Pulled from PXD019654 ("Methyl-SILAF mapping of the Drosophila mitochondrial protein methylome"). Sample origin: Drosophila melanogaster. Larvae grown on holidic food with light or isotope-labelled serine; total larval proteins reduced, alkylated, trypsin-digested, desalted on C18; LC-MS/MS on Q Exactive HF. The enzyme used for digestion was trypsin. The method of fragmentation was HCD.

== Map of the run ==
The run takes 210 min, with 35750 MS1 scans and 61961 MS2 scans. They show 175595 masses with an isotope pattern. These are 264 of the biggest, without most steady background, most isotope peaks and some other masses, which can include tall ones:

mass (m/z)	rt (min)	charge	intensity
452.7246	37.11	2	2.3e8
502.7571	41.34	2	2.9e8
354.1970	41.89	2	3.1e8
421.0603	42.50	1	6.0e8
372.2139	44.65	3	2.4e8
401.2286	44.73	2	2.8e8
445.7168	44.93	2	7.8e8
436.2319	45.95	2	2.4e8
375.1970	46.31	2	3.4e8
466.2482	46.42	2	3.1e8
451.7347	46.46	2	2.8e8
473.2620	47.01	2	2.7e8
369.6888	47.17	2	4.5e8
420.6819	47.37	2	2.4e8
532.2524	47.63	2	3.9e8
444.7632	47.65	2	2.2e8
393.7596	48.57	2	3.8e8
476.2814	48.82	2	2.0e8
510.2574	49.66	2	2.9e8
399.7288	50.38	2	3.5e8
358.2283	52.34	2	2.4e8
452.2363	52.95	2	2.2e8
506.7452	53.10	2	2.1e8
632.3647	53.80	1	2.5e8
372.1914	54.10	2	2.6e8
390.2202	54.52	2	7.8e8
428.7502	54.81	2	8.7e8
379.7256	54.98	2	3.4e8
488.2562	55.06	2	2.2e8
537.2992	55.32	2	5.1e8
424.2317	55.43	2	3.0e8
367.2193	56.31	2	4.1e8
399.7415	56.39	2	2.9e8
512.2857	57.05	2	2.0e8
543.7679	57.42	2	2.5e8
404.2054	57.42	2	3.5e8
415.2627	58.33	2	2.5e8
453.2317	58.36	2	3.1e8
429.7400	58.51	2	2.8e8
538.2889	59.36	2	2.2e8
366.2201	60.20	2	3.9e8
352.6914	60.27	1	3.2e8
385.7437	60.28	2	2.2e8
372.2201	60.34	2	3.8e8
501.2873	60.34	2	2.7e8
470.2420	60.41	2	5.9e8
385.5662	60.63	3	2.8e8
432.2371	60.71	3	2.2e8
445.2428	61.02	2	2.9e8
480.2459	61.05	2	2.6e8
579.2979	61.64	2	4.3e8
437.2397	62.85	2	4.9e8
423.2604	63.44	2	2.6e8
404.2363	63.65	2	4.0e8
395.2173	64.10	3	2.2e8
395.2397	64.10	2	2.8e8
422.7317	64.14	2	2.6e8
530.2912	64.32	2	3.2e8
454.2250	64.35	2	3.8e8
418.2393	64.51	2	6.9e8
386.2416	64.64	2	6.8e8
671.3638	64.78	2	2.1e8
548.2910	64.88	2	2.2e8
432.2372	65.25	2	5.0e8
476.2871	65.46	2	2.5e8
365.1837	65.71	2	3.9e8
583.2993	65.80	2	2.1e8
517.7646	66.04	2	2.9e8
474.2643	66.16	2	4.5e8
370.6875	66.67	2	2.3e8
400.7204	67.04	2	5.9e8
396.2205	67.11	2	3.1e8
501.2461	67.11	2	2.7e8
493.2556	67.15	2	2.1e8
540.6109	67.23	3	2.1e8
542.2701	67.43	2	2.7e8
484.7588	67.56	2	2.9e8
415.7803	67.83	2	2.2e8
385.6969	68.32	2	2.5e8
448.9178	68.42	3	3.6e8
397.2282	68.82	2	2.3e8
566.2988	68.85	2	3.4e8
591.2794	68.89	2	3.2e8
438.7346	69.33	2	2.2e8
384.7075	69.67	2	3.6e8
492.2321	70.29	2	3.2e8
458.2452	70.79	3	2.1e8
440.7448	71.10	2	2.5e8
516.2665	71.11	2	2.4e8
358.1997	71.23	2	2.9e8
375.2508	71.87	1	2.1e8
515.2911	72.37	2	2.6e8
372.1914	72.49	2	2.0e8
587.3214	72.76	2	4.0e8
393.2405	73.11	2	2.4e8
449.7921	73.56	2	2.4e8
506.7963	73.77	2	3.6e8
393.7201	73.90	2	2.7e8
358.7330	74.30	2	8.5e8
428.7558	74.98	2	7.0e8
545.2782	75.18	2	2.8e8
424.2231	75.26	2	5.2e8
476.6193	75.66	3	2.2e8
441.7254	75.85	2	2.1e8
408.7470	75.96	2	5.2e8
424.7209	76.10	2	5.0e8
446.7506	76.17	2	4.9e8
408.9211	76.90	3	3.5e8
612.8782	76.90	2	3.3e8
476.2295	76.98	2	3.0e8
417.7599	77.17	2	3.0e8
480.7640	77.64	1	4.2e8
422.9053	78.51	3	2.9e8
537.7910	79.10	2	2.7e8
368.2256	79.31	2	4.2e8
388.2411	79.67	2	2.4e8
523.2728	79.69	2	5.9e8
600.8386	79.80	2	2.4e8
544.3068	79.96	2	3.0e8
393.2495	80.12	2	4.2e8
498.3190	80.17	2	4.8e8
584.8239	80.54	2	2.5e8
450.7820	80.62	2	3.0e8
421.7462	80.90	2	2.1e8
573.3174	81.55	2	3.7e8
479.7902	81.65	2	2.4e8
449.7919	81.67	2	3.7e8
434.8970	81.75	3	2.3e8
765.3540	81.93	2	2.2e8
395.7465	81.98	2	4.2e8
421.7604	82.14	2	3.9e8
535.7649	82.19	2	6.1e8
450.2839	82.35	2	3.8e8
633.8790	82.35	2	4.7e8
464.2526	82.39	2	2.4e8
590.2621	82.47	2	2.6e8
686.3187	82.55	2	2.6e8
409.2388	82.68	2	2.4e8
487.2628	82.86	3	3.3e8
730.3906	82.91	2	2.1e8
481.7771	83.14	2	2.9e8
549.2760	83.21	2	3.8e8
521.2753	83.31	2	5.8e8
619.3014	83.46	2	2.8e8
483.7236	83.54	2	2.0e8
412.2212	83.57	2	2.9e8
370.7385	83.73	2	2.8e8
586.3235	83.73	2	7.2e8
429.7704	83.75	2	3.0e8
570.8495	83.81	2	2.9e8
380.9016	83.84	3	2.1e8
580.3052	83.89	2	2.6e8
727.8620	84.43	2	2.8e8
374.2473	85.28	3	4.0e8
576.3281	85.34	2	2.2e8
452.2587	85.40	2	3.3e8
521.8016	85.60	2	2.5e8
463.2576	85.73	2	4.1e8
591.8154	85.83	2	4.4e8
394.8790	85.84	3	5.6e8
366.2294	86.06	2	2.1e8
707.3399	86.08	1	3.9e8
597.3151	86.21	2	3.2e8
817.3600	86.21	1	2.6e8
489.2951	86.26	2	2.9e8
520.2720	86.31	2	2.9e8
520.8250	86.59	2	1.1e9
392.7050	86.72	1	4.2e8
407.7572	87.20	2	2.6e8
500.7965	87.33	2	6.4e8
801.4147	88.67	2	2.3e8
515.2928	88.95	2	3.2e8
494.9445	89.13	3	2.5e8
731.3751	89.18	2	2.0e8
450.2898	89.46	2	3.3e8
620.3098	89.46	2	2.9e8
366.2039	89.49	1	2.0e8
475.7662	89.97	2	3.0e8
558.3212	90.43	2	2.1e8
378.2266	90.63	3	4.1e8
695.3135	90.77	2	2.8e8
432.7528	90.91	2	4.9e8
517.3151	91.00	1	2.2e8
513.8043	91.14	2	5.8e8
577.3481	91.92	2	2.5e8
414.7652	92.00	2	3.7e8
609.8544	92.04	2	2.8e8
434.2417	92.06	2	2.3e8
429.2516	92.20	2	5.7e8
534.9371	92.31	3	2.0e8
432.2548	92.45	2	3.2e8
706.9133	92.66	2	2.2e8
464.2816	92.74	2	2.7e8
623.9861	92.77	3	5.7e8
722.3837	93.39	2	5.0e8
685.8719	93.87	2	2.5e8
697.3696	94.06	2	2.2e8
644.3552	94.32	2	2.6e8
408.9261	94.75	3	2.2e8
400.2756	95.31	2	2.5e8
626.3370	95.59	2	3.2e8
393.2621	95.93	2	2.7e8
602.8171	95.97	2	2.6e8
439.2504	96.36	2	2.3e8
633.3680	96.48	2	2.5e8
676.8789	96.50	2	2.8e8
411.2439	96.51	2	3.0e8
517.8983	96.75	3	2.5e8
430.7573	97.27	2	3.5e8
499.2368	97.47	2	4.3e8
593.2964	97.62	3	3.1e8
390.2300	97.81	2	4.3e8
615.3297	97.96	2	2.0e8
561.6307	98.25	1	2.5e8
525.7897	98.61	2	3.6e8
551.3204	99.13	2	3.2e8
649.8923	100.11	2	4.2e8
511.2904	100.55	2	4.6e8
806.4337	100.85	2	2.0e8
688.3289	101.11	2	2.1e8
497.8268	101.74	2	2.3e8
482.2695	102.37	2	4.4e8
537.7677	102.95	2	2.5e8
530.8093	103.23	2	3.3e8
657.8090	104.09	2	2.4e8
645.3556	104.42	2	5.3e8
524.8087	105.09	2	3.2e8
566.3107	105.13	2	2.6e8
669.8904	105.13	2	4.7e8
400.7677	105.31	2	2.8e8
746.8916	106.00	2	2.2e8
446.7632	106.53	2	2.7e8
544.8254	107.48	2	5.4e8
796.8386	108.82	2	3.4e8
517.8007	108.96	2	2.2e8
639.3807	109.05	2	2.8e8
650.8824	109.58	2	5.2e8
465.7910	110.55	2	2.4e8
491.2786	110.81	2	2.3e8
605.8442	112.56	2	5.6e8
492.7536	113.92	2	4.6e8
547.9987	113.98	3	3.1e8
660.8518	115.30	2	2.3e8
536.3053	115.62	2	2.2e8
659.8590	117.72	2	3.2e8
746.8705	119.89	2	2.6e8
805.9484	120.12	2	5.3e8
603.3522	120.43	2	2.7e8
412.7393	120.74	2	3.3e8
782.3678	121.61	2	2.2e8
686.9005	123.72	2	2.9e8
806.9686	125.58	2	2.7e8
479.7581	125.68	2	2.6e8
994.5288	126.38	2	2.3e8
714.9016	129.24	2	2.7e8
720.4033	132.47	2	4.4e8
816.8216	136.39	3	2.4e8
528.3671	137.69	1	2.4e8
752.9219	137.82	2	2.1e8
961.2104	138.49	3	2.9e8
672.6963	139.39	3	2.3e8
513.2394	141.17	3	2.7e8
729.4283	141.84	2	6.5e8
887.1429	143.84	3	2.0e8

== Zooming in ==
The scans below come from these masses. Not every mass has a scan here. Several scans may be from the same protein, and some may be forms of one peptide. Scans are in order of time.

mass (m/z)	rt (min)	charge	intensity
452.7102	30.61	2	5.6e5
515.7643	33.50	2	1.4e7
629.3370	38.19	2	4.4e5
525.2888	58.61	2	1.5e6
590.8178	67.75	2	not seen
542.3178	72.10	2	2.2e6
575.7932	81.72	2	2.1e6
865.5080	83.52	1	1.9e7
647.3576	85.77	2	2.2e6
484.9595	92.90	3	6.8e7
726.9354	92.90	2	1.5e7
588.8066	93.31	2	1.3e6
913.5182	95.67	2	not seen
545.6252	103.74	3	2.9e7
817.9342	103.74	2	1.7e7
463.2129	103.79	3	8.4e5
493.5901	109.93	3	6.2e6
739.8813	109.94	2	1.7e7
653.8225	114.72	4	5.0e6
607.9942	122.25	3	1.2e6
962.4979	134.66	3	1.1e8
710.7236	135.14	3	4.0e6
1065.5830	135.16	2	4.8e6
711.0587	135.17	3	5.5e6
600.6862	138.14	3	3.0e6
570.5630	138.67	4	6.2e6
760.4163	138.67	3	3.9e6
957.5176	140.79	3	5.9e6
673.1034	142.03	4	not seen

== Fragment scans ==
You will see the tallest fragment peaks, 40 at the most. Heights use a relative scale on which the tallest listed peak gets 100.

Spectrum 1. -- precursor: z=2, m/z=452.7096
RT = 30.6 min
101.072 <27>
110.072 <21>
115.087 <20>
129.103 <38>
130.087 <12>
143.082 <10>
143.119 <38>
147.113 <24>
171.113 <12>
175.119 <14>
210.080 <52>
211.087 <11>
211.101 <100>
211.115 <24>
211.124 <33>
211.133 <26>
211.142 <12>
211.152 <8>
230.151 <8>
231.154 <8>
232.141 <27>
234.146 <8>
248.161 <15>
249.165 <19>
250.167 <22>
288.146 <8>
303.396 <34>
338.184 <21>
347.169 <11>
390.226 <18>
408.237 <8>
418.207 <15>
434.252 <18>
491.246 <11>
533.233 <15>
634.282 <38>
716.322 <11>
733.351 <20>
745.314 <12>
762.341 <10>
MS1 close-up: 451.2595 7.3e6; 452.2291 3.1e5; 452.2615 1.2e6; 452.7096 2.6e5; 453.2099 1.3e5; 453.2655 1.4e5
Marked peaks: 175.119 is y1 +R | 232.141 is y2 +G | 347.169 is y3 +D | 418.207 is y4 +A | 533.233 is y5 +D | 634.282 is y6 +T | 762.341 is y7 +Q | 143.082 is b2 +AA | 745.314 is y7-17 | 115.087 is a2 | 101.072 is immonium Q
Possible identities:
1. AAQTDADGR, 99%

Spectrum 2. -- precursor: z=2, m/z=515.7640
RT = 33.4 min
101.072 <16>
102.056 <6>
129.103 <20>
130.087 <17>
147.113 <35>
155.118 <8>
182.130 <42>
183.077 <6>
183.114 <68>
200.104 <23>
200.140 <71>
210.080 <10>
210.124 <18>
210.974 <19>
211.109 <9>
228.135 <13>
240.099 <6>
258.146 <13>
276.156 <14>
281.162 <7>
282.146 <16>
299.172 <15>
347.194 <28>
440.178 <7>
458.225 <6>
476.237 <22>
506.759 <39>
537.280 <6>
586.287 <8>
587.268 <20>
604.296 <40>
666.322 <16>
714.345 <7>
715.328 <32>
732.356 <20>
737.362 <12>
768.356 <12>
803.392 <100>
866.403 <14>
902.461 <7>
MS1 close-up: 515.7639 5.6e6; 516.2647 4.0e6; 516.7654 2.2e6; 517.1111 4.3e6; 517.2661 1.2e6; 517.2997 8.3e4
Marked peaks: 147.113 is y1 +K | 276.156 is y2 +E | 347.194 is y3 +A | 476.237 is y4 +E | 604.296 is y5 +Q | 732.356 is y6 +Q | 803.392 is y7 +A | 902.461 is y8 +V | 228.135 is b2 +QV | 299.172 is b3 +A | 129.103 is y1-18 | 130.087 is y1-17 | 258.146 is y2-18 | 458.225 is y4-18 | 586.287 is y5-18 | 587.268 is y5-17 | 714.345 is y6-18 | 715.328 is y6-17 | 210.124 is b2-18 | 211.109 is b2-17 | 281.162 is b3-18 | 282.146 is b3-17 | 537.280 is b5-18 | 666.322 is b6-18 | 737.362 is b7-18 | 866.403 is b8-18 | 101.072 is a1 | 200.140 is a2 | 506.759 is p-18(2+) | 200.104 is AQ internal | 102.056 is immonium E
Possible identities:
1. QVAQQEAEK, 99%

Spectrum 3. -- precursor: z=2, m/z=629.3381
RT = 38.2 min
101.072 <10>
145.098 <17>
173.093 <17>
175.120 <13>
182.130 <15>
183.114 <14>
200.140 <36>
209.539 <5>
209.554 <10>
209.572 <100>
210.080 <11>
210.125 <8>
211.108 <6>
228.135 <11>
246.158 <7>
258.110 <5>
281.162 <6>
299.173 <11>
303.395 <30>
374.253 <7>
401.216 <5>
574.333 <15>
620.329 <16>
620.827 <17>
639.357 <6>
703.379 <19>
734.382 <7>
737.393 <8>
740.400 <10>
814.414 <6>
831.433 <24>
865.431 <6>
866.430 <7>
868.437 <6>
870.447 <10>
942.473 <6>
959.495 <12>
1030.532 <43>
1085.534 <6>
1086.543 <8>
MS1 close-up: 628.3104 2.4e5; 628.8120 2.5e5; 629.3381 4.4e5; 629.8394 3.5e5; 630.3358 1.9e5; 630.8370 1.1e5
Relative to scan 2, the neutral mass is about 227.15 Da heavier. Recurring here: scan 2's b2 and b3. Shifted by that mass: that scan's y1 to 374.253 (y3 here), y3 to 574.333 (y5 here), y4 to 703.379 (y6 here), y5 to 831.433 (y7 here), y6 to 959.495 (y8 here).
Marked peaks: 175.120 is y1 +R | 246.158 is y2 +A | 374.253 is y3 +K | 574.333 is y5 +AE | 703.379 is y6 +E | 831.433 is y7 +Q | 959.495 is y8 +Q | 1030.532 is y9 +A | 228.135 is b2 +QV | 299.173 is b3 +A | 814.414 is y7-17 | 942.473 is y8-17 | 210.125 is b2-18 | 211.108 is b2-17 | 281.162 is b3-18 | 101.072 is a1 | 200.140 is a2 | 620.329 is p-18(2+) | 620.827 is p-17(2+) | 258.110 is QE internal
Possible identities:
1. QVAQQEAEKAR, 90%

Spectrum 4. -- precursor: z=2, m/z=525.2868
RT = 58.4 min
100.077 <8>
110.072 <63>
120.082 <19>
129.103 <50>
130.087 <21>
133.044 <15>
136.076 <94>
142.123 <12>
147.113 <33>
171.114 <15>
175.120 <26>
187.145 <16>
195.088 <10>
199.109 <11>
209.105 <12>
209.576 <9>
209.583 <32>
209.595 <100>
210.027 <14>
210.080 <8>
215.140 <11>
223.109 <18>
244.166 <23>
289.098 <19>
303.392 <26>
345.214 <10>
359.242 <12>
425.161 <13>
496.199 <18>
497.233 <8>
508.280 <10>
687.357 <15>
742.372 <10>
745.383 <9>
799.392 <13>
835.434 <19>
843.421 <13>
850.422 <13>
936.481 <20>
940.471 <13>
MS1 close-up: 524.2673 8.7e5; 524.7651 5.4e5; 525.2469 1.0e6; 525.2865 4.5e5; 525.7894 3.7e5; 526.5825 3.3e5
Marked peaks: 147.113 is y1 +K | 244.166 is y2 +P | 345.214 is y3 +T | 508.280 is y4 +Y | 835.434 is y7 +NNV | 936.481 is y8 +T | 215.140 is b2 +IT | 129.103 is y1-18 | 130.087 is y1-17 | 187.145 is a2 | 136.076 is immonium Y
Possible identities:
1. ITNNVYTPK, 99%

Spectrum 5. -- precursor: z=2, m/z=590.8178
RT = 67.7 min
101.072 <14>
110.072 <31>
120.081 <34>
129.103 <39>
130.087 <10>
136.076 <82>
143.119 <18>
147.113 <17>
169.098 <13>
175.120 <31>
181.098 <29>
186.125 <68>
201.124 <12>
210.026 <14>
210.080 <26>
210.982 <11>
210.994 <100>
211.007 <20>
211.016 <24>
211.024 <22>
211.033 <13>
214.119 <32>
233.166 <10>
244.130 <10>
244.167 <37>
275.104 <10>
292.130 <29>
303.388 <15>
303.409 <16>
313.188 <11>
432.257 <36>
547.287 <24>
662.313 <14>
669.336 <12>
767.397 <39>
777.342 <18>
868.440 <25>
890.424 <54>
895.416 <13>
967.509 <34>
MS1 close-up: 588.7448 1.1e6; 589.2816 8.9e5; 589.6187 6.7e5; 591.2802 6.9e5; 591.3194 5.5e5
Marked peaks: 147.113 is y1 +K | 767.397 is y7 | 868.440 is y8 +T | 967.509 is y9 +V | 214.119 is b2 +NV | 313.188 is b3 +V | 129.103 is y1-18 | 130.087 is y1-17 | 186.125 is a2 | 136.076 is immonium Y
Possible identities:
1. NVVTPYSSVSK, 90%
Probably mixed in: YQLDDDASVR, 2+, precursor 591.28. Ions: 175.120 is y1 | 292.130 is b2 | 432.257 is y4 | 547.287 is y5 | 662.313 is y6 | 777.342 is y7 | 890.424 is y8

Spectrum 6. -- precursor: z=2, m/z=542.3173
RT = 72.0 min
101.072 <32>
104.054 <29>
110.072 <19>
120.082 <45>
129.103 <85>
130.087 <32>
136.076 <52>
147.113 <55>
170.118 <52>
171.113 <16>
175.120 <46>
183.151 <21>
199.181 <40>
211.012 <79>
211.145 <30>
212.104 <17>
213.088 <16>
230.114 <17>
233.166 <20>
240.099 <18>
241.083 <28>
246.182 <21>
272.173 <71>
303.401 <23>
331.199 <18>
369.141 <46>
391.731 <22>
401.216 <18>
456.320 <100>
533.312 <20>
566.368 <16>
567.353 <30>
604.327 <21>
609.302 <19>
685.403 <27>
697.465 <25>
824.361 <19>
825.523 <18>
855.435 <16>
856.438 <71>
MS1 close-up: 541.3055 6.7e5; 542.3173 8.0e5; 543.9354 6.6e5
Marked peaks: none
Possible identities: no reliable match

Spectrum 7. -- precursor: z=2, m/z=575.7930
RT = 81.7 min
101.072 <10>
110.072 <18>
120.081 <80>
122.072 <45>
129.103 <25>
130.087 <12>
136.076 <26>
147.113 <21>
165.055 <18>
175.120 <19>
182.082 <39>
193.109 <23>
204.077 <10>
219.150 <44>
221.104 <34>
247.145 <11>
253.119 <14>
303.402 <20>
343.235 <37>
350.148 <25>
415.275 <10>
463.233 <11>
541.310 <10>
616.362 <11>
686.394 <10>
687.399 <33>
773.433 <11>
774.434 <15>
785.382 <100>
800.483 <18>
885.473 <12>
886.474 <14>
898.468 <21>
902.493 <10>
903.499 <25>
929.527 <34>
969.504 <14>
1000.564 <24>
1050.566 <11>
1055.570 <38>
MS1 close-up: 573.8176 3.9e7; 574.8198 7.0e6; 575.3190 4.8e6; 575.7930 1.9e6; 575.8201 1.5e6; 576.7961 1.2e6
Marked peaks: 182.082 is y1 +Y | 253.119 is y2 +A | 541.310 is b5 | 785.382 is b7 +ED | 898.468 is b8 +I | 969.504 is b9 +A | 136.076 is immonium Y
Possible identities:
1. RIEAAEDIAY, 80%

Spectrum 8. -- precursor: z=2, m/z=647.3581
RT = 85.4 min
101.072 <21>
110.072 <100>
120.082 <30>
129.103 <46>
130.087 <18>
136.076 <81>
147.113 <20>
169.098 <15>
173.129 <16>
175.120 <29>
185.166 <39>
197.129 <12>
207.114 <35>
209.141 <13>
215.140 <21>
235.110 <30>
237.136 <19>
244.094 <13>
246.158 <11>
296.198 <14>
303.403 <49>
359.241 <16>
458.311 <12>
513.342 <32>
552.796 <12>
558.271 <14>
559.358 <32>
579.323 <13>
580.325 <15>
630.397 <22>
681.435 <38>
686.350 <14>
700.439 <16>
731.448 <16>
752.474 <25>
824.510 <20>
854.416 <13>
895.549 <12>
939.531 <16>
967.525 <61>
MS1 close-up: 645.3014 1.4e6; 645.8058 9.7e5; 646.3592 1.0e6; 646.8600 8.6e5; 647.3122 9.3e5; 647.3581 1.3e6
Marked peaks: 147.113 is y1 +K | 513.342 is y5 | 681.435 is y7 +PA | 752.474 is y8 +A | 235.110 is b2 +SF | 129.103 is y1-18 | 130.087 is y1-17 | 207.114 is a2 | 296.198 is PVV internal | 120.082 is immonium F | 136.076 is immonium Y
Possible identities:
1. SFYAAAPAPVVAK isolated at M+2, 75%

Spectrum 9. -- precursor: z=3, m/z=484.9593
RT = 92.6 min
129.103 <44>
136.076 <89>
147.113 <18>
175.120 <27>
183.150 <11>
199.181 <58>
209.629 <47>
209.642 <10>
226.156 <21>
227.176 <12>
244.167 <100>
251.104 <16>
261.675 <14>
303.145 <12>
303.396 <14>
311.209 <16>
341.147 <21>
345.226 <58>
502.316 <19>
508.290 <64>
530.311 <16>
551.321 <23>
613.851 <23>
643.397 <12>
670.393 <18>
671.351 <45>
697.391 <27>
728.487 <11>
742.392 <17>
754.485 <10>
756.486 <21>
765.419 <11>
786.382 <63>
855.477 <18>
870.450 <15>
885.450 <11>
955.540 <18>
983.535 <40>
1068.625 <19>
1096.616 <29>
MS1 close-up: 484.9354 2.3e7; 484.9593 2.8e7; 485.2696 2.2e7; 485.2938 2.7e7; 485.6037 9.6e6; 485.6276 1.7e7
Marked peaks: 147.113 is y1 +K | 244.167 is y2 +P | 697.391 is y6 | 613.851 is y10(2+) | 670.393 is y11(2+) +L | 227.176 is b2 +IL | 643.397 is b5 +YRP | 756.486 is b6 +I | 1096.616 is b9 +PDQ | 129.103 is y1-18 | 226.156 is y2-18 | 199.181 is a2 | 728.487 is a6 | 1068.625 is a9 | 341.147 is PDQ internal | 530.311 is LYRP internal | 136.076 is immonium Y
Possible identities:
1. ILYRPIPDQLPK, 99%
Probably mixed in: QTKPLVDYYGLR, 3+, precursor 484.94. Ions: 175.120 is y1 | 345.226 is y3 | 508.290 is y4 | 671.351 is y5 | 786.382 is y6 | 885.450 is y7

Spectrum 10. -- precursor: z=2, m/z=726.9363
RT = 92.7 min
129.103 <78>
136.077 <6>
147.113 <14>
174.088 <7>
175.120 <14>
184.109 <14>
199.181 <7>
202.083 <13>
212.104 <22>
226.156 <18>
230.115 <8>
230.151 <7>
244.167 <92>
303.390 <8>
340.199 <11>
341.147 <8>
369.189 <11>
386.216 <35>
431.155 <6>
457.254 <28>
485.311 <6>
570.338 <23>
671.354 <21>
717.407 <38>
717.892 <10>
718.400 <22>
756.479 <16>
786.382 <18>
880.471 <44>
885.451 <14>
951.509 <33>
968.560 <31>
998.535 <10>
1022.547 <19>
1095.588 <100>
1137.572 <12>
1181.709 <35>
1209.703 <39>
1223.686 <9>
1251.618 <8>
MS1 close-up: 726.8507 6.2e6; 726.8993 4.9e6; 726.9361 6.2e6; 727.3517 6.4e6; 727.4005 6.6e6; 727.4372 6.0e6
The same neutral mass as scan 9, at another charge and at about the same time. Shared peaks include that scan's b6, y1 and y2.
Marked peaks: 147.113 is y1 +K | 244.167 is y2 +P | 485.311 is y4 +QL | 756.479 is b6 | 968.560 is b8 +PD | 1209.703 is b10 +QL | 129.103 is y1-18 | 226.156 is y2-18 | 199.181 is a2 | 1181.709 is a10 | 341.147 is PDQ internal | 136.077 is immonium Y
Possible identities:
1. ILYRPIPDQLPK, 90%
Probably mixed in: NSNDAAYFLAPNR, 2+, precursor 726.85. Ions: 175.120 is y1 | 202.083 is b2 | 386.216 is y3 | 431.155 is b4 | 457.254 is y4 | 570.338 is y5 | 717.407 is y6 | 880.471 is y7 | 951.509 is y8 | 1022.547 is y9 | 1137.572 is y10 | 1251.618 is y11

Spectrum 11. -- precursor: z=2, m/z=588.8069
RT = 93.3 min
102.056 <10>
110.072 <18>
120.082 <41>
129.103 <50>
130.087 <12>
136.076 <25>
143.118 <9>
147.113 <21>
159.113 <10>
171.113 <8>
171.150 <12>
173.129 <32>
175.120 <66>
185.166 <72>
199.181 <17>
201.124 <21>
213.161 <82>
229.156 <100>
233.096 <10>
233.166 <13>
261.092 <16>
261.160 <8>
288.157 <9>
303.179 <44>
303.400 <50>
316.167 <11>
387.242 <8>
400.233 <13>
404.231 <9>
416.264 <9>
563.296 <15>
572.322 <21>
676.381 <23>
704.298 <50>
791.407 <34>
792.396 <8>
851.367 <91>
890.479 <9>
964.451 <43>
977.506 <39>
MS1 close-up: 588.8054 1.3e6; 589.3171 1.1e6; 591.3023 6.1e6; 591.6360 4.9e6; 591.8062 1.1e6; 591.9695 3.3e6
Marked peaks: 175.120 is y1 +R | 303.179 is y2 +Q | 704.298 is y6 | 851.367 is y7 +F | 964.451 is y8 +I | 213.161 is b2 +VL | 185.166 is a2 | 233.166 is IF-28 internal | 261.160 is IF internal | 120.082 is immonium F
Possible identities:
1. VLIFGNDDQR, 99%

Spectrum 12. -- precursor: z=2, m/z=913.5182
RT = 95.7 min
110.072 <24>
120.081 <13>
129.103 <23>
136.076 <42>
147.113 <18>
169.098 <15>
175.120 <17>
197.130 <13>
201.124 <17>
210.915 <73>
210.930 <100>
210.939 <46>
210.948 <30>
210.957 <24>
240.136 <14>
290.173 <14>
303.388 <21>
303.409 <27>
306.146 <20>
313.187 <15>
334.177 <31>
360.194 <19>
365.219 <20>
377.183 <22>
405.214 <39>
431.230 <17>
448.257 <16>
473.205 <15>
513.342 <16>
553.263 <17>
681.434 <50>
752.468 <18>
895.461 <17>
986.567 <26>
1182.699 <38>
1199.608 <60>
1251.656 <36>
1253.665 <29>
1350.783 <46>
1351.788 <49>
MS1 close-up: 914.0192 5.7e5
Marked peaks: 147.113 is y1 +K | 513.342 is y5 | 681.434 is y7 +PA | 752.468 is y8 +A | 986.567 is y10 +YA | 1182.699 is y12 +PV | 1350.783 is y14 +PA | 334.177 is b3 +AVY | 405.214 is b4 +A | 129.103 is y1-18 | 201.124 is y2-17 | 240.136 is AAP internal | 306.146 is YAA internal | 360.194 is PVY internal | 365.219 is PAPV internal | 431.230 is APVY internal | 136.076 is immonium Y | 1351.788 is y14 M+1
Possible identities:
1. AVYAAPAPVYAAPAPVVAK, 99%

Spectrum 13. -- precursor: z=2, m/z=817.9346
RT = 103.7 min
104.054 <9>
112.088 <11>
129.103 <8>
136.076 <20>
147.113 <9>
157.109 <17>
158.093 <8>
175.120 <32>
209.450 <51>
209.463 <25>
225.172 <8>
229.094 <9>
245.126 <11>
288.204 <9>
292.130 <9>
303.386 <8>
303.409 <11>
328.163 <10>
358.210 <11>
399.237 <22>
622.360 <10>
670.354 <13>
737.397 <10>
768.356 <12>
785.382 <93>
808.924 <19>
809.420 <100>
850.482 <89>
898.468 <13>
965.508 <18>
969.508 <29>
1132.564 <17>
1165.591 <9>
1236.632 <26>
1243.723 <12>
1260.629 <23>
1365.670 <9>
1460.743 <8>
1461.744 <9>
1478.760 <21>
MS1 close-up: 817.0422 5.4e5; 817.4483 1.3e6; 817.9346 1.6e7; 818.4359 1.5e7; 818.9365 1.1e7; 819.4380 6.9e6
Marked peaks: 175.120 is y1 +R | 737.397 is y6 | 850.482 is y7 +I | 965.508 is y8 +D | 1165.591 is y10 +AE | 1236.632 is y11 +A | 1365.670 is y12 +E | 1478.760 is y13 +I | 399.237 is b3 +RIE | 670.354 is b6 +AAE | 785.382 is b7 +D | 898.468 is b8 +I | 969.508 is b9 +A | 1132.564 is b10 +Y | 1260.629 is b11 +Q | 1460.743 is b13 +LS | 157.109 is y1-18 | 158.093 is y1-17 | 245.126 is y2-17 | 358.210 is y3-17 | 768.356 is b7-17 | 808.924 is p-18(2+) | 809.420 is p-17(2+) | 292.130 is YQ internal | 112.088 is immonium R-17 | 136.076 is immonium Y | 1461.744 is b13 M+1
Possible identities:
1. RIEAAEDIAYQLSR, 99%

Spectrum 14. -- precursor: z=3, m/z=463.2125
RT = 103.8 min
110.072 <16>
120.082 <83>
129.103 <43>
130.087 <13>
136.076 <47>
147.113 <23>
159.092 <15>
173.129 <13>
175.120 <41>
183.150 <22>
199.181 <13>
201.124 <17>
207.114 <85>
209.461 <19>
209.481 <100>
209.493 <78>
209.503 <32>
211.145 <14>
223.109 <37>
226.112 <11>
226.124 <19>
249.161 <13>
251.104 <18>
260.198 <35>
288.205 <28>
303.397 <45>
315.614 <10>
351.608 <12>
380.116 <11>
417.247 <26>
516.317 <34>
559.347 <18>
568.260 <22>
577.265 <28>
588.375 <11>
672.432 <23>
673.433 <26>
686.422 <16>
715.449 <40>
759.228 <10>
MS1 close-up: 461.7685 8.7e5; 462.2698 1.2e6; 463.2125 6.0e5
Marked peaks: 175.120 is y1 +R | 288.205 is y2 +L | 417.247 is y3 +E | 516.317 is y4 +V | 686.422 is y6 +GL | 577.265 is y11(2+) | 759.228 is b8 | 568.260 is y11-18(2+) | 207.114 is a2 | 120.082 is immonium F
Possible identities:
1. SFGEAGDGLVELR with a calcium ion in place of two protons (+37.947 Da); the site is not settled, 90%

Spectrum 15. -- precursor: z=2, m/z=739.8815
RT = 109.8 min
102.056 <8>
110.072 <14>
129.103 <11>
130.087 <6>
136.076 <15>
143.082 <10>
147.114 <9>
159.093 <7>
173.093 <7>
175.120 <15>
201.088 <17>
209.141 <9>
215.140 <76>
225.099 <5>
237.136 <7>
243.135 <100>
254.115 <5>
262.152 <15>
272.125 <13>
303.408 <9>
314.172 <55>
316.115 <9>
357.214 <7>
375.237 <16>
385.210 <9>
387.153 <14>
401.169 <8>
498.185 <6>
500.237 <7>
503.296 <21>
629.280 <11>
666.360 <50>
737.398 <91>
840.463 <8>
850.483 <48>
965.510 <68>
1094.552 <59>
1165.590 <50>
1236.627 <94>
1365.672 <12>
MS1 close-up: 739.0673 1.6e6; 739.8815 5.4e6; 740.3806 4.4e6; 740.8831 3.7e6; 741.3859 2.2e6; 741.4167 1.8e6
Relative to scan 13, this peptide measures about 156.11 Da lighter. Shared peaks include that scan's y1, y6, y7, y8, y10, y11 and y12. Moved by the same mass: scan 13's b3 to 243.135 (b2 here), b7 to 629.280 (b6 here).
Marked peaks: 175.120 is y1 +R | 262.152 is y2 +S | 375.237 is y3 +L | 503.296 is y4 +Q | 666.360 is y5 +Y | 737.398 is y6 +A | 850.483 is y7 +I | 965.510 is y8 +D | 1094.552 is y9 +E | 1165.590 is y10 +A | 1236.627 is y11 +A | 1365.672 is y12 +E | 243.135 is b2 +IE | 314.172 is b3 +A | 385.210 is b4 +A | 629.280 is b6 +ED | 215.140 is a2 | 357.214 is a4 | 143.082 is AA internal | 173.093 is EA-28 internal | 201.088 is EA internal | 254.115 is EAA-18 internal | 272.125 is EAA internal | 316.115 is AED internal | 387.153 is AAED internal | 401.169 is EAAE internal | 102.056 is immonium E | 136.076 is immonium Y
Possible identities:
1. IEAAEDIAYQLSR, 99%

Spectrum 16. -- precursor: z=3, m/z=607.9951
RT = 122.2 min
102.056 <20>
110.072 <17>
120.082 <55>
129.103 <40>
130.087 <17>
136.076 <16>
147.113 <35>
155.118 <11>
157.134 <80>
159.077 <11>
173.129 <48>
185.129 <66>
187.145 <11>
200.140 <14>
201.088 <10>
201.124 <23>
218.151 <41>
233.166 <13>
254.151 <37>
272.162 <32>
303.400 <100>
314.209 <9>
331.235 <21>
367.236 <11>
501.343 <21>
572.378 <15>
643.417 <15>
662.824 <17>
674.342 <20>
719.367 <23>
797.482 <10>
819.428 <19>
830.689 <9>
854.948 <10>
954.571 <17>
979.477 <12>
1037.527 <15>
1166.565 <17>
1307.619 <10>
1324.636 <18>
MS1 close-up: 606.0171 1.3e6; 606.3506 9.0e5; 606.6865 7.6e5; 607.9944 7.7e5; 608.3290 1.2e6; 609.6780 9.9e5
Marked peaks: 147.113 is y1 +K | 218.151 is y2 +A | 331.235 is y3 +L | 501.343 is y5 +GL | 572.378 is y6 +A | 643.417 is y7 +A | 1037.527 is y11 | 1166.565 is y12 +E | 1324.636 is y14 +SA | 662.824 is y14(2+) | 719.367 is y15(2+) +I | 819.428 is y17(2+) +SI | 854.948 is y18(2+) +A | 185.129 is b2 +LA | 272.162 is b3 +S | 979.477 is b10 | 129.103 is y1-18 | 130.087 is y1-17 | 200.140 is y2-18 | 201.124 is y2-17 | 314.209 is y3-17 | 1307.619 is y14-17 | 254.151 is b3-18 | 367.236 is b4-18 | 157.134 is a2 | 159.077 is AS internal | 201.088 is AE internal | 102.056 is immonium E
Possible identities:
1. LASIISAEGDAEAAGLLAK plus a sodium ion in place of a proton (+21.982 Da), site not determined, 90%

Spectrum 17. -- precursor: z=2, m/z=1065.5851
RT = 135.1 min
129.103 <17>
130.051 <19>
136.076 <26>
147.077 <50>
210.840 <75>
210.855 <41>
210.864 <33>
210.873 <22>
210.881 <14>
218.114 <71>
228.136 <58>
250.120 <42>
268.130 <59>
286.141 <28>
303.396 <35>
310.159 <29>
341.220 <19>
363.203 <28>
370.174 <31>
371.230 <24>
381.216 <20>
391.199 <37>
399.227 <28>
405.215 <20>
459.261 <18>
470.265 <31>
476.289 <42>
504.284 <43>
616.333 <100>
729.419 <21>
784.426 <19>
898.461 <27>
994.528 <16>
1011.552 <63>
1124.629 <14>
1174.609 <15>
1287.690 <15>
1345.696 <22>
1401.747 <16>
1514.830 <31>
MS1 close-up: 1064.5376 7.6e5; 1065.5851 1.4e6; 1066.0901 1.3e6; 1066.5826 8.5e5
Marked peaks: 147.077 is y1 +Q | 218.114 is y2 +A | 616.333 is y6 | 729.419 is y7 +L | 228.136 is b3 +GVA | 391.199 is b4 +Y | 504.284 is b5 +L | 1174.609 is b12 | 1287.690 is b13 +L | 1401.747 is b14 +N | 1514.830 is b15 +L | 130.051 is y1-17 | 129.103 is a2 | 363.203 is a4 | 476.289 is a5 | 268.130 is PST-18 internal | 286.141 is PST internal | 341.220 is LLN internal | 370.174 is PSGQ internal | 399.227 is LPST internal | 470.265 is PSTIA internal | 136.076 is immonium Y
Possible identities:
1. GVAYLPSGQSTLLNLPSTIAQ, 90%

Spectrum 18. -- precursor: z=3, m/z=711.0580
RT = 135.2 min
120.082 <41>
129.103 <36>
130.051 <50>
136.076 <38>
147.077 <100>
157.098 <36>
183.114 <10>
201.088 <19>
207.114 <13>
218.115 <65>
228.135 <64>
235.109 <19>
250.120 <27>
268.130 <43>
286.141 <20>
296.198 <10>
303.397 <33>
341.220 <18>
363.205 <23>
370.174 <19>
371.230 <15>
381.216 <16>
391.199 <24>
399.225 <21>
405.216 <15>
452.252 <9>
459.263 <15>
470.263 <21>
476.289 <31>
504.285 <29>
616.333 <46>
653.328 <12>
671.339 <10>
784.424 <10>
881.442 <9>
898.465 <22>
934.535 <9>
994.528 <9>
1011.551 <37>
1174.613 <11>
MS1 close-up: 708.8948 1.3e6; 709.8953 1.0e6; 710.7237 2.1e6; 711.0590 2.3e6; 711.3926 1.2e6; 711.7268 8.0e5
Marked peaks: 147.077 is y1 +Q | 218.115 is y2 +A | 616.333 is y6 | 157.098 is b2 +GV | 228.135 is b3 +A | 391.199 is b4 +Y | 504.285 is b5 +L | 1174.613 is b12 | 130.051 is y1-17 | 201.088 is y2-17 | 129.103 is a2 | 363.205 is a4 | 476.289 is a5 | 207.114 is AY-28 internal | 235.109 is AY internal | 268.130 is PST-18 internal | 286.141 is PST internal | 341.220 is LLN internal | 370.174 is PSGQ internal | 399.225 is LPST internal | 470.263 is PSTIA internal | 136.076 is immonium Y
Possible identities:
1. GVAYLPSGQSTLLNLPSTIAQ isolated at M+1, 90%

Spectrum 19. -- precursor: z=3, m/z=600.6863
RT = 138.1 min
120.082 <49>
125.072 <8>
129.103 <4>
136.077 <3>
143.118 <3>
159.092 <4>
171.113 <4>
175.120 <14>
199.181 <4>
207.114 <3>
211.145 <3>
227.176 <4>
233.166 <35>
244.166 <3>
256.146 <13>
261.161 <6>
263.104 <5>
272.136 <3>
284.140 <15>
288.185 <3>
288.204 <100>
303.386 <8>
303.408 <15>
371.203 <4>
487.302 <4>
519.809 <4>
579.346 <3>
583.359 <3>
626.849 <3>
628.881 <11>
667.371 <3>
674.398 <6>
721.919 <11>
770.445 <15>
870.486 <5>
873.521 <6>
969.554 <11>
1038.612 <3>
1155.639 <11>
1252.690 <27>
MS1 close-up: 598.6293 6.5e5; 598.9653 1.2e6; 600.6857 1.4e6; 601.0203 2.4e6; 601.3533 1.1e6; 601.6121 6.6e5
Marked peaks: 175.120 is y1 +R | 288.204 is y2 +I | 873.521 is y7 | 579.346 is y9(2+) +QR | 628.881 is y10(2+) +V | 721.919 is y11(2+) +W | 770.445 is y12(2+) +P | 261.161 is b2 +FI | 233.166 is a2 | 199.181 is II-28 internal | 211.145 is IP internal | 227.176 is II internal | 256.146 is PW-28 internal | 263.104 is FD internal | 284.140 is PW internal | 667.371 is PWVQR internal | 120.082 is immonium F | 159.092 is immonium W
Possible identities:
1. FIPWVQRPIIFDIR, 99%

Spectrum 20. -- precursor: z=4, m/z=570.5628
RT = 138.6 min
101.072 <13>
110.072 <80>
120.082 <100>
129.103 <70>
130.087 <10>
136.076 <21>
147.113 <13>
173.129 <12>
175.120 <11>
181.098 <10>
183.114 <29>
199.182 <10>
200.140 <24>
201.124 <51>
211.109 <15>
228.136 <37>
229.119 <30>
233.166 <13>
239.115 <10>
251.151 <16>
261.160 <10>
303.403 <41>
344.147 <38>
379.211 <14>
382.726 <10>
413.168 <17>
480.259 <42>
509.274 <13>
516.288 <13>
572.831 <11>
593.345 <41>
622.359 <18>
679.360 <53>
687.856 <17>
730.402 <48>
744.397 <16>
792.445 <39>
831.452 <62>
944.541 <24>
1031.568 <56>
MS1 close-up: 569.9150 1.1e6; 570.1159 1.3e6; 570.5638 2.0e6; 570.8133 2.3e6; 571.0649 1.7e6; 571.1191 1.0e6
Marked peaks: 175.120 is y1 +R | 379.211 is y3 +FG | 480.259 is y4 +T | 593.345 is y5 +L | 730.402 is y6 +H | 831.452 is y7 +T | 944.541 is y8 +L | 1031.568 is y9 +S | 516.288 is y9(2+) | 572.831 is y10(2+) +I | 687.856 is y12(2+) +DD | 744.397 is y13(2+) +L | 200.140 is b2 +AK | 679.360 is b6 | 792.445 is b7 +I | 183.114 is b2-17 | 173.129 is IS-28 internal | 201.124 is IS internal | 229.119 is LD internal | 233.166 is FI-28 internal | 239.115 is TH internal | 251.151 is HL internal | 261.160 is FI internal | 344.147 is LDD internal | 101.072 is immonium Q | 110.072 is immonium H | 120.082 is immonium F
Possible identities:
1. AKQFGFILDDISLTHLTFGR, 99%

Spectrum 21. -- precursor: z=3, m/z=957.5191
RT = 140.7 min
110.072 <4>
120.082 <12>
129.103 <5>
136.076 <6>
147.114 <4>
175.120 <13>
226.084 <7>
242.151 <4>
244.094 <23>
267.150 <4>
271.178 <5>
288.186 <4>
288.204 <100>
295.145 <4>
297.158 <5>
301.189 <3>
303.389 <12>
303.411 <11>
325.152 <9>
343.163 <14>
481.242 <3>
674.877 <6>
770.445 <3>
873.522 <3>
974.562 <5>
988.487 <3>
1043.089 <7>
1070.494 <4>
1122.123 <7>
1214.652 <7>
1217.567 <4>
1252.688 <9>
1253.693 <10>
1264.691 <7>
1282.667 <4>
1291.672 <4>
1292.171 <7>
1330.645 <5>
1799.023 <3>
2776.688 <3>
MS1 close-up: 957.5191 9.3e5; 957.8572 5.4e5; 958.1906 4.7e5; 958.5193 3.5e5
Marked peaks: 175.120 is y1 +R | 288.204 is y2 +I | 873.522 is y7 | 770.445 is y12(2+) | 1214.652 is y20(2+) | 244.094 is b2 +EN | 343.163 is b3 +V | 1070.494 is b10 | 1217.567 is b11 +F | 1330.645 is b12 +I | 1291.672 is b22(2+) | 271.178 is y2-17 | 226.084 is b2-18 | 325.152 is b3-18 | 481.242 is b5-18 | 1282.667 is b22-18(2+) | 267.150 is FF-28 internal | 295.145 is FF internal | 110.072 is immonium H | 120.082 is immonium F | 1292.171 is b22(2+) M+1
Possible identities:
1. ENVVGEGTHFFIPWVQRPIIFDIR isolated at M+1, 85%
2. ENVVGEGTHFFIPWVQ(+0.98)RPIIFDIR, 5%
The 1 Da shift has two readings: isotope or deamidation.

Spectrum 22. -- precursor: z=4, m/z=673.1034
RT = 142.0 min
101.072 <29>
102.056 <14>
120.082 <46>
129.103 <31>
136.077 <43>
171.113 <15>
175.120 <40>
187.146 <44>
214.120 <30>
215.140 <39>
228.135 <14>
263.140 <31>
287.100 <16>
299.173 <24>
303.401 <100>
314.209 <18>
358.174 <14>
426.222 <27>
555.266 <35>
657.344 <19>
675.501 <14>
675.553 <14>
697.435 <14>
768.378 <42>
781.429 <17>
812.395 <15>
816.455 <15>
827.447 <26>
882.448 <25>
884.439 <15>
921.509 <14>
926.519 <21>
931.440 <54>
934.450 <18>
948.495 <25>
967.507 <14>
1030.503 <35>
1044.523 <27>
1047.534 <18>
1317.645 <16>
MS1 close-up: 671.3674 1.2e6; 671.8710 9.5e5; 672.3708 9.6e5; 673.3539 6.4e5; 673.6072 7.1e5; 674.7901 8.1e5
Marked peaks: none
Possible identities: unknown

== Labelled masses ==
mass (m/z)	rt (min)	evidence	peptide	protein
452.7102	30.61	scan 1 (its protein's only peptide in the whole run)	AAQTDADGR	5-hydroxyisourate hydrolase (A1Z8C9) (rests on one peptide)
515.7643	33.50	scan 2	QVAQQEAEK	Phb1
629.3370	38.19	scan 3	QVAQQEAEKAR	Phb1
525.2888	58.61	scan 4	ITNNVYTPK	Uncharacterized protein (Q9VS75)
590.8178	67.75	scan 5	NVVTPYSSVSK	Uncharacterized protein (Q9VS75)
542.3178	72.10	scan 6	unassigned	-
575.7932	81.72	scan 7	RIEAAEDIAY (uncertain)	Phb1, if the peptide is right
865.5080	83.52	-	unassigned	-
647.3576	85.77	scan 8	SFYAAAPAPVVAK isolated at M+2 (uncertain)	Uncharacterized protein (Q9VS75), if the peptide is right
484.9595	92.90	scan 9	ILYRPIPDQLPK	Phb1
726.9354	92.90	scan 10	ILYRPIPDQLPK	Phb1
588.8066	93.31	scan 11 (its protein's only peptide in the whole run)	VLIFGNDDQR	Glucosylceramidase (Q4V4J1) (rests on one peptide)
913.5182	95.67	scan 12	AVYAAPAPVYAAPAPVVAK	Uncharacterized protein (Q9VS75)
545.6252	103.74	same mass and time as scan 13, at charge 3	RIEAAEDIAYQLSR	Phb1
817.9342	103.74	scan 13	RIEAAEDIAYQLSR	Phb1
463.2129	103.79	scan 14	SFGEAGDGLVELR with a calcium ion in place of two protons (+37.947 Da); the site is not settled	Phb1
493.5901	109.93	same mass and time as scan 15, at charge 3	IEAAEDIAYQLSR	Phb1
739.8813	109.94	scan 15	IEAAEDIAYQLSR	Phb1
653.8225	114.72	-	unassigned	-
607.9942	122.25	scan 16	LASIISAEGDAEAAGLLAK with a sodium ion in place of a proton (+21.982 Da); the site is not settled	Phb1
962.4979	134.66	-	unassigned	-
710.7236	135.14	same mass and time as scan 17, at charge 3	GVAYLPSGQSTLLNLPSTIAQ	Phb1
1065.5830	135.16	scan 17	GVAYLPSGQSTLLNLPSTIAQ	Phb1
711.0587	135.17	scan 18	GVAYLPSGQSTLLNLPSTIAQ isolated at M+1	Phb1
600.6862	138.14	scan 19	FIPWVQRPIIFDIR	Phb1
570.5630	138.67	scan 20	AKQFGFILDDISLTHLTFGR	Phb1
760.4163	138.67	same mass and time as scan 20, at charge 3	AKQFGFILDDISLTHLTFGR	Phb1
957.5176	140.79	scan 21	ENVVGEGTHFFIPWVQRPIIFDIR isolated at M+1	Phb1
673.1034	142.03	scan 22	unassigned	-

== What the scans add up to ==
- Scans 2, 3, 9, 10, 13, 14, 15, 16, 17, 18, 19, 20 and 21: 11 peptides of Prohibitin 1 (Phb1, P24156). These scans cover residues 47-70, 94-105, 158-177, 187-197, 208-253 and 256-276 of its 276 residues. Scan 7 may belong here too.
- Scans 4, 5 and 12: 3 peptides of Uncharacterized protein (Dmel\CG8543, Q9VS75). These scans cover residues 68-78, 83-91 and 126-144 of its 219 residues. Scan 8 may belong here too.